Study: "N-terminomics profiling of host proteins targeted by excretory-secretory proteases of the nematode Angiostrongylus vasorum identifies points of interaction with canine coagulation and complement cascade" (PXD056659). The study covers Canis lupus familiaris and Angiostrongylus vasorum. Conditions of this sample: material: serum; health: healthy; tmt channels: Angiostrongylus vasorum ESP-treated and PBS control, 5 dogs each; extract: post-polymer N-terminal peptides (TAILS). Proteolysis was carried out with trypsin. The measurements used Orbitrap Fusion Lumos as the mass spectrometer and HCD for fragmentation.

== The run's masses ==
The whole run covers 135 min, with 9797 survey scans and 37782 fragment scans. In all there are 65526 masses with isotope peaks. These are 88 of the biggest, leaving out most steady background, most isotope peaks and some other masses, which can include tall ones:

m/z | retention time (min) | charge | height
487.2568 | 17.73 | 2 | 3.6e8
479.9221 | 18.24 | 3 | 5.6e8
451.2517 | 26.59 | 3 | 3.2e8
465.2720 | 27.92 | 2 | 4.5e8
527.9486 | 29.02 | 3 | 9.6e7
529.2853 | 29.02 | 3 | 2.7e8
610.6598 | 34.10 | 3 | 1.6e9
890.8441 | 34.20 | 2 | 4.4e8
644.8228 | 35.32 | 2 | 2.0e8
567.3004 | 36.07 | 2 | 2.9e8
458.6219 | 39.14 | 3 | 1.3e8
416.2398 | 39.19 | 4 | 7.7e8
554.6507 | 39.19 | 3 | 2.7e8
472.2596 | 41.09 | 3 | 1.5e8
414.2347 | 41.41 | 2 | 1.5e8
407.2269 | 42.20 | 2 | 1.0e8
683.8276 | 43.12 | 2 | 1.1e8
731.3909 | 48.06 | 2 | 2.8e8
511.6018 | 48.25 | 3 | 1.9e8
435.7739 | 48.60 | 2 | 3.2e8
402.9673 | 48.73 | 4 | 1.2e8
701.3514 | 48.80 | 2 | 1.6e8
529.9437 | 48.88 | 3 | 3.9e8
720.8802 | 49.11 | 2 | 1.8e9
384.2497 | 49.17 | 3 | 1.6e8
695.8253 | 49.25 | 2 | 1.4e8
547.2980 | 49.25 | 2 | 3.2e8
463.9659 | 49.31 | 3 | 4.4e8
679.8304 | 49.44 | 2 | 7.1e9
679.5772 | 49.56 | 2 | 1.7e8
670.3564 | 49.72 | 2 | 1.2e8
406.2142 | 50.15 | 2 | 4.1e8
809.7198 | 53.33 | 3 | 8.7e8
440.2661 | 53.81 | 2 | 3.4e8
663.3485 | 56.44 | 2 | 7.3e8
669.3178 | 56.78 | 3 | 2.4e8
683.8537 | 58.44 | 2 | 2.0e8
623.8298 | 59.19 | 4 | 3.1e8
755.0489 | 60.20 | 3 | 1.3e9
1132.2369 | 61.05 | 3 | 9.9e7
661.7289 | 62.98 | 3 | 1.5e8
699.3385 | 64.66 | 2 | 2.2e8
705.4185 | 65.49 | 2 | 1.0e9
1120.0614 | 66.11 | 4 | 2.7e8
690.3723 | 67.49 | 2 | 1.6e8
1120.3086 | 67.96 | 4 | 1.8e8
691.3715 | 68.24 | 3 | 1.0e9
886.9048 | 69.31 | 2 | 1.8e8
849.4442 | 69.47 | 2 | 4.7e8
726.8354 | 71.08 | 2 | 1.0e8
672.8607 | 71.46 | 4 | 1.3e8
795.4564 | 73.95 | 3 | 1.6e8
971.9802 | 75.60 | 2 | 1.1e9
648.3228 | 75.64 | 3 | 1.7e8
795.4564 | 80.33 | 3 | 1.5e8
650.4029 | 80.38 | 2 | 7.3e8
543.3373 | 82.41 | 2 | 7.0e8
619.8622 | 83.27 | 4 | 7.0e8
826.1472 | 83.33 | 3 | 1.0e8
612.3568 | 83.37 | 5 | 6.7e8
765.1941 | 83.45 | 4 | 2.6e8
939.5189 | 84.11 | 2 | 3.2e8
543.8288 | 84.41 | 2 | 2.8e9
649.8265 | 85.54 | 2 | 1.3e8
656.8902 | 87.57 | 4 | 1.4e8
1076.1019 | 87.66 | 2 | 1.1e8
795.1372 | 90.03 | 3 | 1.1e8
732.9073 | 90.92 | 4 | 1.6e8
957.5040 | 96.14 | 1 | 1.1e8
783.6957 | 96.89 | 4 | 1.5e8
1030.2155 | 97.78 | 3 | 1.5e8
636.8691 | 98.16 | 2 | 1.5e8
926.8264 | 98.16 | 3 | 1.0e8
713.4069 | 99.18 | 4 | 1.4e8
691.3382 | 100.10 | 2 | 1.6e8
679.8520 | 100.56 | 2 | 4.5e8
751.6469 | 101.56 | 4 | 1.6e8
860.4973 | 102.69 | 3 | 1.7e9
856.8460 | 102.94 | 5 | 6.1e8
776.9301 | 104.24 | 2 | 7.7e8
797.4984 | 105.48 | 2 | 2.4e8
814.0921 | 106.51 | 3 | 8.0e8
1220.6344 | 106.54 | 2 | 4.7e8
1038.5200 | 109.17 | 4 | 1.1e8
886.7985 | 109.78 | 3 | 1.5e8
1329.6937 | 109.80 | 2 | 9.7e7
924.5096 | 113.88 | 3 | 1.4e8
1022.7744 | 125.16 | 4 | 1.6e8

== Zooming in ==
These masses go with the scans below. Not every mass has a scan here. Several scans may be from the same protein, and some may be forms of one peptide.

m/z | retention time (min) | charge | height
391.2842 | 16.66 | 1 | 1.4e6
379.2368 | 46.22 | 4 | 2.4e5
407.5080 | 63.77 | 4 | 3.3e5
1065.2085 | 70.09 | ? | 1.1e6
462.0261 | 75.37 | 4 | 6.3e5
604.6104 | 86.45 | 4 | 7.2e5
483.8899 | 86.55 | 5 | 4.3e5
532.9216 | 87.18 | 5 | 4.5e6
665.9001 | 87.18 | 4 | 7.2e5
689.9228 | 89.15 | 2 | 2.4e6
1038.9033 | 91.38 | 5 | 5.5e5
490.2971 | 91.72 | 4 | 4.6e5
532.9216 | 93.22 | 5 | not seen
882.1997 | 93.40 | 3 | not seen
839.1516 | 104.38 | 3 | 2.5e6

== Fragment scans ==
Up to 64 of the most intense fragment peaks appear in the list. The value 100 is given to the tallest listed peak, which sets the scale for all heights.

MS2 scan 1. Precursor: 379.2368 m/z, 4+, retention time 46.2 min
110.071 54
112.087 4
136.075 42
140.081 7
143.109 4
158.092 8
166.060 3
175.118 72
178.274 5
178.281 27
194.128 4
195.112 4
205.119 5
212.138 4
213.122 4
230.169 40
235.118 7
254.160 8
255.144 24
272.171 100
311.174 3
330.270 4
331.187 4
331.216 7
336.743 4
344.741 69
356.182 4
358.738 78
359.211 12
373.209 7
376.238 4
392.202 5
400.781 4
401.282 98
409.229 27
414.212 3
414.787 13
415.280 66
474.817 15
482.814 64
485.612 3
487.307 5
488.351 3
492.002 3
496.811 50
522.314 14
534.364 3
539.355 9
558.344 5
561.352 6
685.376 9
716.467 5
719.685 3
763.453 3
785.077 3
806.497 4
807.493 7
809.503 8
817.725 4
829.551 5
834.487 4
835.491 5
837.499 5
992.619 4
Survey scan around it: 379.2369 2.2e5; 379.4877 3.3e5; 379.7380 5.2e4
Assignments: 175.12 [y1 +R]; 272.17 [y2 +P]; 409.23 [y3 +H]; 205.12 [y3++]; 522.31 [y4 +I]; 685.38 [y5 +Y]; 359.21 [b1 +(+229.16)-E]; 716.47 [b2 +K(+229.16)]; 358.74 [b2++]; 829.55 [b3 +I]; 415.28 [b3++]; 992.62 [b4 +Y]; 496.81 [b4++]; 158.09 [y1-NH3]; 254.16 [y2-H2O]; 255.14 [y2-NH3]; 392.20 [y3-NH3]; 331.22 [a1]; 235.12 [int. HP]; 414.21 [int. YIH]; 110.07 [imm. H]; 112.09 [imm. R-NH3]; 136.08 [imm. Y]; 230.17 [tag ion]
Proposed sequence: (+229.16)-EK(+229.16)IYIHPR - very strong

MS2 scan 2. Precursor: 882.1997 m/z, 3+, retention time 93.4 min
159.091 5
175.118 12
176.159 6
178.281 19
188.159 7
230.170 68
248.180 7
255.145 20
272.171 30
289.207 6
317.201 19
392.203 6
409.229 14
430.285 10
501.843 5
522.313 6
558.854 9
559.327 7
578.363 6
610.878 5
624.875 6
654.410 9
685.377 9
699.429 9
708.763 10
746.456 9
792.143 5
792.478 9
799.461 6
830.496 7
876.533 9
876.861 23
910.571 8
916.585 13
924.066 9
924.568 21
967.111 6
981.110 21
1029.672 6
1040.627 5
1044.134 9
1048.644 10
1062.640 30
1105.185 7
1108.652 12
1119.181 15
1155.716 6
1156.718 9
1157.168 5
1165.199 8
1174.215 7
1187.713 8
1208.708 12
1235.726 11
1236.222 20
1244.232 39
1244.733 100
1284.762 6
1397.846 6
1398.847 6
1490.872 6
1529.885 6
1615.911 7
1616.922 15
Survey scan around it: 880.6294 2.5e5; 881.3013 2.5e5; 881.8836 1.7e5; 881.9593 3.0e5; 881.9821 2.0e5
Against scan 1, the neutral mass is about 1130.66 Da heavier. Shared peaks include scan 1's y1, y2, y3, y4 and y5. Moved by the same mass, divided by the ion's charge: scan 1's b2++ to 924.07 (b10++ here).
Assignments: 175.12 [y1 +R]; 272.17 [y2 +P]; 409.23 [y3 +H]; 522.31 [y4 +I]; 685.38 [y5 +Y]; 1155.72 [y7 +K(+229.16)I]; 578.36 [y7++]; 1284.76 [y8 +E]; 1397.85 [y9 +L]; 699.43 [y9++]; 1615.91 [y11 +SM]; 317.20 [b1 +(+229.16)-S]; 430.29 [b2 +I]; 559.33 [b3 +E]; 916.59 [b4 +K(+229.16)]; 1029.67 [b5 +I]; 558.85 [b6++ +S]; 924.07 [b10++]; 1235.73 [b15++]; 255.15 [y2-NH3]; 392.20 [y3-NH3]; 799.46 [y11-H2O++]; 289.21 [a1]; 230.17 [tag ion]; 1236.22 [b15++ 13C]; 1398.85 [y9 13C]
Proposed sequence: (+229.16)-SIEK(+229.16)ISMLEK(+229.16)IYIHPR - very strong

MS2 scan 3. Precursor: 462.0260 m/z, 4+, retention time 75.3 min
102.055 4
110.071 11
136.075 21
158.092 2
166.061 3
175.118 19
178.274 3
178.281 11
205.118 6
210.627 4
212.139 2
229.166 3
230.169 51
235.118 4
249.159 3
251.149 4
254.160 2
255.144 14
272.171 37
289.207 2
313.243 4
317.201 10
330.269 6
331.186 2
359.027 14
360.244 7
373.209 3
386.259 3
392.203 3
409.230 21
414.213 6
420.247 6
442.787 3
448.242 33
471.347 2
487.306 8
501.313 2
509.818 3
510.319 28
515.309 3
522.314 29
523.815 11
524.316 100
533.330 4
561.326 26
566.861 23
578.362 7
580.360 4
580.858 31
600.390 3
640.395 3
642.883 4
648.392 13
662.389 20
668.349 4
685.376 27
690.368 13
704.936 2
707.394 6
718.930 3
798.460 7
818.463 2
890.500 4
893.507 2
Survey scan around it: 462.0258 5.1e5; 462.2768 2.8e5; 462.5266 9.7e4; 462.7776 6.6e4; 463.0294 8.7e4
Against scan 1, this peptide measures about 331.16 Da heavier. Shared peaks include scan 1's y1, y2, y3, y3++, y4 and y5. Moved by the same mass, divided by the ion's charge: that scan's b1 to 690.37 (b4 here), b2++ to 524.32 (b5++ here), b3++ to 580.86 (b6++ here), b4++ to 662.39 (b7++ here).
Assignments: 175.12 [y1 +R]; 272.17 [y2 +P]; 409.23 [y3 +H]; 205.12 [y3++]; 522.31 [y4 +I]; 685.38 [y5 +Y]; 798.46 [y6 +I]; 578.36 [y7++ +K(+229.16)]; 642.88 [y8++ +E]; 317.20 [b1 +(+229.16)-S]; 448.24 [b2 +M]; 561.33 [b3 +L]; 690.37 [b4 +E]; 524.32 [b5++ +K(+229.16)]; 580.86 [b6++ +I]; 662.39 [b7++ +Y]; 718.93 [b8++ +I]; 158.09 [y1-NH3]; 254.16 [y2-H2O]; 255.14 [y2-NH3]; 392.20 [y3-NH3]; 668.35 [y5-NH3]; 515.31 [b5-H2O++]; 289.21 [a1]; 420.25 [a2]; 533.33 [a3]; 235.12 [int. HP]; 251.15 [int. IH]; 414.21 [int. YIH]; 471.35 [int. K(+229.16)I]; 487.31 [int. EK(+229.16)]; 600.39 [int. LEK(+229.16)]; 102.06 [imm. E]; 110.07 [imm. H]; 136.08 [imm. Y]; 230.17 [tag ion]
Proposed sequence: (+229.16)-SMLEK(+229.16)IYIHPR - very strong

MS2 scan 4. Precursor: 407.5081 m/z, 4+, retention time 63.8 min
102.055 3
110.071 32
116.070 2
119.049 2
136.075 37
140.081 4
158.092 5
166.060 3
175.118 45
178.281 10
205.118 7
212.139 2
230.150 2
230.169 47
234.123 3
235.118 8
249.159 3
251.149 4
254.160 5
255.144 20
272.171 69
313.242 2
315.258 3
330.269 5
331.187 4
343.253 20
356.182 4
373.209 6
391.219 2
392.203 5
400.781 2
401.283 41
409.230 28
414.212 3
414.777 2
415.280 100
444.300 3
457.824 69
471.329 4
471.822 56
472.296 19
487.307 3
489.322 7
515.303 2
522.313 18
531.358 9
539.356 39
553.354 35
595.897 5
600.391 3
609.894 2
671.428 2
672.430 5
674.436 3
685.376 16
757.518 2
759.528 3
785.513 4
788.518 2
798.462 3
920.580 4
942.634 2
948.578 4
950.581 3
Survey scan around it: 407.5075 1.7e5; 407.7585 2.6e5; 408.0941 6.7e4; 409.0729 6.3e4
Compared with scan 1, this peptide measures about 113.09 Da heavier. Recurring here: that scan's y1, y2, y3, y3++, y4 and y5. Moved by the same mass, divided by the ion's charge: that scan's b1 to 472.30 (b2 here), b2++ to 415.28 (b3++ here), b3 to 942.63 (b4 here), b3++ to 471.82 (b4++ here), b4++ to 553.35 (b5++ here).
Assignments: 175.12 [y1 +R]; 272.17 [y2 +P]; 409.23 [y3 +H]; 205.12 [y3++]; 522.31 [y4 +I]; 685.38 [y5 +Y]; 798.46 [y6 +I]; 343.25 [b1 +(+229.16)-L]; 472.30 [b2 +E]; 415.28 [b3++ +K(+229.16)]; 942.63 [b4 +I]; 471.82 [b4++]; 553.35 [b5++ +Y]; 609.89 [b6++ +I]; 158.09 [y1-NH3]; 254.16 [y2-H2O]; 255.14 [y2-NH3]; 392.20 [y3-NH3]; 391.22 [y6-NH3++]; 315.26 [a1]; 444.30 [a2]; 235.12 [int. HP]; 251.15 [int. IH]; 414.21 [int. YIH]; 487.31 [int. EK(+229.16)]; 600.39 [int. EK(+229.16)I]; 102.06 [imm. E]; 110.07 [imm. H]; 136.08 [imm. Y]; 230.17 [tag ion]
Proposed sequence: (+229.16)-LEK(+229.16)IYIHPR - very strong

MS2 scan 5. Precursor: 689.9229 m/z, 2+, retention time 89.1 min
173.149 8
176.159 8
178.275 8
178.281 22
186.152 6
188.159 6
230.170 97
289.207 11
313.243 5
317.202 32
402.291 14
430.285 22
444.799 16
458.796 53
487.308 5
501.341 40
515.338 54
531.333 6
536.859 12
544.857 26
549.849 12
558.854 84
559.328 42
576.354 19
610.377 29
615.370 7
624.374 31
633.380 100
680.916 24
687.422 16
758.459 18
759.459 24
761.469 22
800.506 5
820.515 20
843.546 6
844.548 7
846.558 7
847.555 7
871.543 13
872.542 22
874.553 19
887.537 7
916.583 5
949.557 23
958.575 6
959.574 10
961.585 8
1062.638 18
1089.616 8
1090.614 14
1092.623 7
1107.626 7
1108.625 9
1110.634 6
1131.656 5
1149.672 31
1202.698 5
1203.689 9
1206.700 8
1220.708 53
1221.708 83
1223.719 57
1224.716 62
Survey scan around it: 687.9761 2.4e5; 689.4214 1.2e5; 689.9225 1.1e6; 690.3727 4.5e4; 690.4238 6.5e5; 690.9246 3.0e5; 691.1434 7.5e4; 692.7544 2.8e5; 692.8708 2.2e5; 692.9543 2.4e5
Against scan 2, the neutral mass is about 1265.75 Da lighter. The peaks in common include scan 2's b1, b2, b3, b4 and b6++.
Assignments: 820.52 [y5]; 949.56 [y6 +E]; 1062.64 [y7 +I]; 317.20 [b1 +(+229.16)-S]; 430.29 [b2 +I]; 559.33 [b3 +E]; 916.58 [b4 +K(+229.16)]; 458.80 [b4++]; 515.34 [b5++ +I]; 558.85 [b6++ +S]; 624.37 [b7++ +M]; 549.85 [b6-H2O++]; 615.37 [b7-H2O++]; 289.21 [a1]; 402.29 [a2]; 531.33 [a3]; 680.92 [p-H2O++]; 687.42 [int. EK(+229.16)IS]; 230.17 [tag ion]
Proposed sequence: (+229.16)-SIEK(+229.16)ISML - very strong

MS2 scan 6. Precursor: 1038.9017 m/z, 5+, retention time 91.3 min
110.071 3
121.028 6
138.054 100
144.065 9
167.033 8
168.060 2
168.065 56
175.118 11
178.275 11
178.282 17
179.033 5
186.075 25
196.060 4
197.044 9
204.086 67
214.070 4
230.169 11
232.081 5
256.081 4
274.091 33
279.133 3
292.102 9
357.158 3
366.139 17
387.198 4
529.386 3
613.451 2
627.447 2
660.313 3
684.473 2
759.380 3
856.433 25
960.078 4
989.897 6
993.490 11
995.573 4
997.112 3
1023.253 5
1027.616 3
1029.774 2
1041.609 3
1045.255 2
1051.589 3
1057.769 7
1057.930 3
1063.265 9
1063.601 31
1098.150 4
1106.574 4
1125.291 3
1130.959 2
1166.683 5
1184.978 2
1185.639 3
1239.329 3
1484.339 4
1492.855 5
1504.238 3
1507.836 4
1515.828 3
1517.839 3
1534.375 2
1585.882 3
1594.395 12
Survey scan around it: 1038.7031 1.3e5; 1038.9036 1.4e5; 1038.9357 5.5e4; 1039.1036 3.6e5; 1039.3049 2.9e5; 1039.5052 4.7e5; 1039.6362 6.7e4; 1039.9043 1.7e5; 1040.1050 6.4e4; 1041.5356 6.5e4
Assignments: 175.12 [y1 +R]; 387.20 [y3 +PD]; 660.31 [y5 +C(+57.02)L]; 759.38 [y6 +V]; 856.43 [y7 +P]; 993.49 [y8 +H]; 1106.57 [y9 +I]; 1057.77 [b3 +(+229.16)-LK(+229.16)K(+229.16)]; 529.39 [b3++]; 627.45 [b5++ +PV]; 684.47 [b6++ +N]; 1029.77 [a3]; 138.05 [HexNAc fragment]; 144.07 [HexNAc fragment]; 168.07 [HexNAc-2H2O]; 186.08 [HexNAc-H2O]; 204.09 [HexNAc]; 274.09 [NeuAc-H2O]; 292.10 [NeuAc]; 366.14 [HexHexNAc]; 995.57 [Y0+++]; 1063.27 [Y1+++]; 1130.96 [Y2+++]; 1184.98 [Y3+++]; 1492.86 [Y0++]; 1594.40 [Y1++]; 357.16 [int. PVC(+57.02)]; 110.07 [imm. H]; 230.17 [tag ion]; 1063.60 [Y1+++ 13C]
Proposed sequence: (+229.16)-LK(+229.16)K(+229.16)PVN(+2204.77)FSNYIHPVC(+57.02)LPDR as its M+1 isotope - strong

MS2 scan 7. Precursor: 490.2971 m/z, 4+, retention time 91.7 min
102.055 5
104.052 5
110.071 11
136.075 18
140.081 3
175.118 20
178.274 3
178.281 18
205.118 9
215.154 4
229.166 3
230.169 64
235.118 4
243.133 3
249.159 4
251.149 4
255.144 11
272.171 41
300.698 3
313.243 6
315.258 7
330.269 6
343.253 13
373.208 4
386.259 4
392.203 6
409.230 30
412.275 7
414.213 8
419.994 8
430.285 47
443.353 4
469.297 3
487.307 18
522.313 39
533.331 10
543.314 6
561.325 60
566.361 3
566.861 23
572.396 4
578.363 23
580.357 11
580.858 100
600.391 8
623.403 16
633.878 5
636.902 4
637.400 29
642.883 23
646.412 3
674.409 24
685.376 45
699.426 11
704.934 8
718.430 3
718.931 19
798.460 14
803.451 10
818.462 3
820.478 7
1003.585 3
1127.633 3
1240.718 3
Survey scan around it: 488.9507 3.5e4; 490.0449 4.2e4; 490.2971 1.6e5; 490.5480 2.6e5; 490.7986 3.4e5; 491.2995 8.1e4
Against scan 3, this peptide measures about 113.08 Da heavier. The peaks in common include scan 3's y2, y3, y3++, y4, y5, y6, y7++ and y8++. Shifted by that mass, divided by the ion's charge: that scan's b1 to 430.29 (b2 here), b2 to 561.33 (b3 here), b3 to 674.41 (b4 here), b4 to 803.45 (b5 here), b5++ to 580.86 (b6++ here).
Assignments: 175.12 [y1 +R]; 272.17 [y2 +P]; 409.23 [y3 +H]; 205.12 [y3++]; 522.31 [y4 +I]; 685.38 [y5 +Y]; 798.46 [y6 +I]; 578.36 [y7++ +K(+229.16)]; 642.88 [y8++ +E]; 699.43 [y9++ +L]; 343.25 [b1 +(+229.16)-I]; 430.29 [b2 +S]; 561.33 [b3 +M]; 674.41 [b4 +L]; 803.45 [b5 +E]; 580.86 [b6++ +K(+229.16)]; 637.40 [b7++ +I]; 718.93 [b8++ +Y]; 255.14 [y2-NH3]; 392.20 [y3-NH3]; 633.88 [y8-H2O++]; 412.28 [b2-H2O]; 543.31 [b3-H2O]; 315.26 [a1]; 533.33 [a3]; 646.41 [a4]; 235.12 [int. HP]; 243.13 [int. LE]; 251.15 [int. IH]; 414.21 [int. YIH]; 469.30 [int. EK(+229.16)-H2O]; 487.31 [int. EK(+229.16)]; 600.39 [int. LEK(+229.16)]; 102.06 [imm. E]; 104.05 [imm. M]; 110.07 [imm. H]; 136.08 [imm. Y]; 230.17 [tag ion]
Proposed sequence: (+229.16)-ISMLEK(+229.16)IYIHPR - very strong

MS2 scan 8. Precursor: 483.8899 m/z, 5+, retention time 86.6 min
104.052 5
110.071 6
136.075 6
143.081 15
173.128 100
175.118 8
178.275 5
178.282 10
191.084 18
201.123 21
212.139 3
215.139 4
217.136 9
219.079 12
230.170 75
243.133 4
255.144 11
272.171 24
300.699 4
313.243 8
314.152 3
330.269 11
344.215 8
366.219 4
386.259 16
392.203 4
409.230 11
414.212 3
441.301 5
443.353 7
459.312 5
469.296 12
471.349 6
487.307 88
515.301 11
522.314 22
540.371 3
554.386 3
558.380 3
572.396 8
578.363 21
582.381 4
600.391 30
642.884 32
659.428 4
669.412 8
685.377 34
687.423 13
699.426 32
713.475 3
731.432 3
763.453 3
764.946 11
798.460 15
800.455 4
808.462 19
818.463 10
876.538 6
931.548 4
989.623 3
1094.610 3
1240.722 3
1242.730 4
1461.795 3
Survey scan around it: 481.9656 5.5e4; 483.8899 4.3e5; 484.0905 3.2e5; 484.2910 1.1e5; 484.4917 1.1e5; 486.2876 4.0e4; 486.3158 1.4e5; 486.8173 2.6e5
Relative to scan 2, this peptide measures about 229.16 Da lighter. Shared peaks include that scan's y1, y2, y3, y4, y5, y7++ and y9++. Moved by the same mass: scan 2's b2 to 201.12, b4 to 687.42.
Assignments: 175.12 [y1 +R]; 272.17 [y2 +P]; 409.23 [y3 +H]; 522.31 [y4 +I]; 685.38 [y5 +Y]; 798.46 [y6 +I]; 578.36 [y7++ +K(+229.16)]; 642.88 [y8++ +E]; 699.43 [y9++ +L]; 764.95 [y10++ +M]; 808.46 [y11++ +S]; 201.12 [b2 +SI]; 687.42 [b4 +EK(+229.16)]; 344.22 [b4++]; 255.14 [y2-NH3]; 392.20 [y3-NH3]; 669.41 [b4-H2O]; 173.13 [a2]; 659.43 [a4]; 191.08 [int. SM-CO]; 215.14 [int. IE-CO]; 219.08 [int. SM]; 243.13 [int. IE]; 414.21 [int. YIH]; 443.35 [int. K(+229.16)I-CO]; 459.31 [int. EK(+229.16)-CO]; 469.30 [int. EK(+229.16)-H2O]; 471.35 [int. K(+229.16)I]; 487.31 [int. EK(+229.16)]; 540.37 [int. K(+229.16)IS-H2O]; 558.38 [int. K(+229.16)IS]; 582.38 [int. IEK(+229.16)-H2O]; 600.39 [int. IEK(+229.16)]; 713.48 [int. IEK(+229.16)I]; 731.43 [int. MLEK(+229.16)]; 763.45 [int. EK(+229.16)IY]; 104.05 [imm. M]; 110.07 [imm. H]; 136.08 [imm. Y]; 230.17 [tag ion]
Proposed sequence: SIEK(+229.16)ISMLEK(+229.16)IYIHPR - very strong

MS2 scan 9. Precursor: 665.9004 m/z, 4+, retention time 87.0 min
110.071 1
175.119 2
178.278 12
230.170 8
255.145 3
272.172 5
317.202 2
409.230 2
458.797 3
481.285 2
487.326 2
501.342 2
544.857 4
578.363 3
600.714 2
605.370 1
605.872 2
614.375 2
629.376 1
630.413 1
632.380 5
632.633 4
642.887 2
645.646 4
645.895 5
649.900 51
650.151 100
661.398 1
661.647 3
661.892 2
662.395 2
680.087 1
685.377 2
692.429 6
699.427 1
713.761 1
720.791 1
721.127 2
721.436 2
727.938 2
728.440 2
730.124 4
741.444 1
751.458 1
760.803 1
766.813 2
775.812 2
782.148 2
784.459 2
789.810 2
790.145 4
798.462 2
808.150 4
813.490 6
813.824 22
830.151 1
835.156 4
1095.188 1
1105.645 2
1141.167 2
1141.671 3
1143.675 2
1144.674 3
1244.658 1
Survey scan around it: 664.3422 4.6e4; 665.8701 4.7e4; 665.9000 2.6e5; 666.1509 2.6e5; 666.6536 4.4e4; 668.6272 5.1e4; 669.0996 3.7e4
Relative to scan 2, the neutral mass is about 16.00 Da heavier. Recurring here: that scan's b1, y1, y2, y3, y5, y7++ and y9++.
Assignments: 175.12 [y1 +R]; 272.17 [y2 +P]; 409.23 [y3 +H]; 685.38 [y5 +YI]; 798.46 [y6 +I]; 578.36 [y7++ +K(+229.16)]; 642.89 [y8++ +E]; 699.43 [y9++ +L]; 317.20 [b1 +(+229.16)-S]; 458.80 [b4++ +IEK(+229.16)]; 713.76 [b12+++]; 751.46 [b13+++ +I]; 255.15 [y2-NH3]; 649.90 [p-CH4SO++++]; 661.40 [p-H2O++++]; 661.65 [p-NH3++++]; 110.07 [imm. H]; 230.17 [tag ion]; 650.15 [p-CH4SO++++ 13C]; 661.89 [p-NH3++++ 13C]
Proposed sequence: (+229.16)-SIEK(+229.16)ISM(+15.99)LEK(+229.16)IYIHPR - strong

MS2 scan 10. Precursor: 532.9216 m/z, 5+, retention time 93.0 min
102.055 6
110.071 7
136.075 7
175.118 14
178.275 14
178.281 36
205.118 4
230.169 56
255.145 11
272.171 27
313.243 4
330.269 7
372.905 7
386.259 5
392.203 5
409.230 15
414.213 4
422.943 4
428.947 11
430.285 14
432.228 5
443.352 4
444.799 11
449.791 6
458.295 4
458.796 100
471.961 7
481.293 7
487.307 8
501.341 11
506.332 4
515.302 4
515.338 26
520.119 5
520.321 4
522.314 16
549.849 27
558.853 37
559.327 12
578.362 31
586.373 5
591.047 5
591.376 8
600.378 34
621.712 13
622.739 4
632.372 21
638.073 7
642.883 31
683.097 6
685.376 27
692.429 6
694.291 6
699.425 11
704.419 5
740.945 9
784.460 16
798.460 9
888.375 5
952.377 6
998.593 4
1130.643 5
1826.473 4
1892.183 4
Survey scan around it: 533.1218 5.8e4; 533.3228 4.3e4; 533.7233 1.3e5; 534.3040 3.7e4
The same neutral mass as scan 9, at another charge, but 6 min later. Shared peaks include scan 9's y1, y2, y3, y5, y6, y7++, y8++ and y9++.
Assignments: 175.12 [y1 +R]; 272.17 [y2 +P]; 409.23 [y3 +H]; 205.12 [y3++]; 522.31 [y4 +I]; 685.38 [y5 +Y]; 798.46 [y6 +I]; 578.36 [y7++ +K(+229.16)]; 642.88 [y8++ +E]; 699.43 [y9++ +L]; 430.29 [b2 +(+229.16)-SI]; 559.33 [b3 +E]; 458.80 [b4++ +K(+229.16)]; 515.34 [b5++ +I]; 558.85 [b6++ +S]; 632.37 [b7++ +M(+15.99)]; 621.71 [b10+++ +LEK(+229.16)]; 255.15 [y2-NH3]; 392.20 [y3-NH3]; 449.79 [b4-H2O++]; 506.33 [b5-H2O++]; 549.85 [b6-H2O++]; 520.12 [p-CH4SO^5]; 414.21 [int. YIH]; 487.31 [int. EK(+229.16)]; 102.06 [imm. E]; 110.07 [imm. H]; 136.08 [imm. Y]; 230.17 [tag ion]; 520.32 [p-CH4SO^5 13C]
Proposed sequence: (+229.16)-SIEK(+229.16)ISM(+15.99)LEK(+229.16)IYIHPR - very strong

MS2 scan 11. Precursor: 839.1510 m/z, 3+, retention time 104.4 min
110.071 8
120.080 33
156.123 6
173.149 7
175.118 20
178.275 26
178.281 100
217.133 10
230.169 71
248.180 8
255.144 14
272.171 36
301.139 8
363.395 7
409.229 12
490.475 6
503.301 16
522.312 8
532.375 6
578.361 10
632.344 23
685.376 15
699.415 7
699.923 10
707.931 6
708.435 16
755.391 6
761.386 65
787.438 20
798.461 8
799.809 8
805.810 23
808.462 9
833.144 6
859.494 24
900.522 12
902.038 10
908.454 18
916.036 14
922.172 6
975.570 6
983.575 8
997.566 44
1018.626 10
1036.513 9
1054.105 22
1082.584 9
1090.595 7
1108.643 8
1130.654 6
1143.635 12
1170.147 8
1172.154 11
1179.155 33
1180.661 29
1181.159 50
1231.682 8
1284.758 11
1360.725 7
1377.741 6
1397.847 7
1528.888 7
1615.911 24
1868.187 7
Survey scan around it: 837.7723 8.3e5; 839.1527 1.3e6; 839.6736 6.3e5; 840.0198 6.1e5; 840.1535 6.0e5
Against scan 8, this peptide measures about 100.02 Da heavier. The peaks in common include that scan's y1, y2, y3, y4, y5, y6, y7++ and y11++. Shifted by that mass: that scan's b4 to 787.44.
Assignments: 175.12 [y1 +R]; 272.17 [y2 +P]; 409.23 [y3 +H]; 522.31 [y4 +I]; 685.38 [y5 +Y]; 798.46 [y6 +I]; 578.36 [y7++ +K(+229.16)]; 1284.76 [y8 +E]; 1397.85 [y9 +L]; 1528.89 [y10 +M]; 1615.91 [y11 +S]; 808.46 [y11++]; 787.44 [b4]; 900.52 [b5 +I]; 1231.68 [b8 +SML]; 1360.73 [b9 +E]; 859.49 [b10++ +K(+229.16)]; 916.04 [b11++ +I]; 997.57 [b12++ +Y]; 1054.11 [b13++ +I]; 255.14 [y2-NH3]; 833.14 [p-H2O+++]; 110.07 [imm. H]; 230.17 [tag ion]
Proposed sequence: (+229.16)-SIEK(+100.02)ISMLEK(+229.16)IYIHPR - weak

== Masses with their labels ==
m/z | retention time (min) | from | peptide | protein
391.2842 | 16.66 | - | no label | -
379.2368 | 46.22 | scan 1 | (+229.16)-EK(+229.16)IYIHPR | Prothrombin (A0A8C0PX10)
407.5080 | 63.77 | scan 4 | (+229.16)-LEK(+229.16)IYIHPR | Prothrombin (A0A8C0PX10)
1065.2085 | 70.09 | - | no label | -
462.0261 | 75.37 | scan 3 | (+229.16)-SMLEK(+229.16)IYIHPR | Prothrombin (A0A8C0PX10)
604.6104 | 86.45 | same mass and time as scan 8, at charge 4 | SIEK(+229.16)ISMLEK(+229.16)IYIHPR | Prothrombin (A0A8C0PX10)
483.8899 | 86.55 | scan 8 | SIEK(+229.16)ISMLEK(+229.16)IYIHPR | Prothrombin (A0A8C0PX10)
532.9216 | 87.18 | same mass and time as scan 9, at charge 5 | (+229.16)-SIEK(+229.16)ISM(+15.99)LEK(+229.16)IYIHPR | Prothrombin (A0A8C0PX10)
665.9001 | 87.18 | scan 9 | (+229.16)-SIEK(+229.16)ISM(+15.99)LEK(+229.16)IYIHPR | Prothrombin (A0A8C0PX10)
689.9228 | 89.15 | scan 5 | (+229.16)-SIEK(+229.16)ISML | Prothrombin (A0A8C0PX10)
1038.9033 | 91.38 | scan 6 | (+229.16)-LK(+229.16)K(+229.16)PVN(+2204.77)FSNYIHPVC(+57.02)LPDR as its M+1 isotope | Prothrombin (A0A8C0PX10)
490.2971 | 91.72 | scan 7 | (+229.16)-ISMLEK(+229.16)IYIHPR | Prothrombin (A0A8C0PX10)
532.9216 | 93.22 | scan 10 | (+229.16)-SIEK(+229.16)ISM(+15.99)LEK(+229.16)IYIHPR | Prothrombin (A0A8C0PX10)
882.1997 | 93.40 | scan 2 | (+229.16)-SIEK(+229.16)ISMLEK(+229.16)IYIHPR | Prothrombin (A0A8C0PX10)
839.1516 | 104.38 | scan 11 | (+229.16)-SIEK(+100.02)ISMLEK(+229.16)IYIHPR (uncertain) | Prothrombin (A0A8C0PX10), if the peptide is right

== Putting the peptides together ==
- Scans 1, 2, 3, 4, 5, 6, 7, 8, 9 and 10: 7 peptides of Prothrombin (F2, A0A8C0PX10, Canis lupus). These scans cover residues 436-451 and 467-485 of its 621 residues. Scan 11 may belong here too.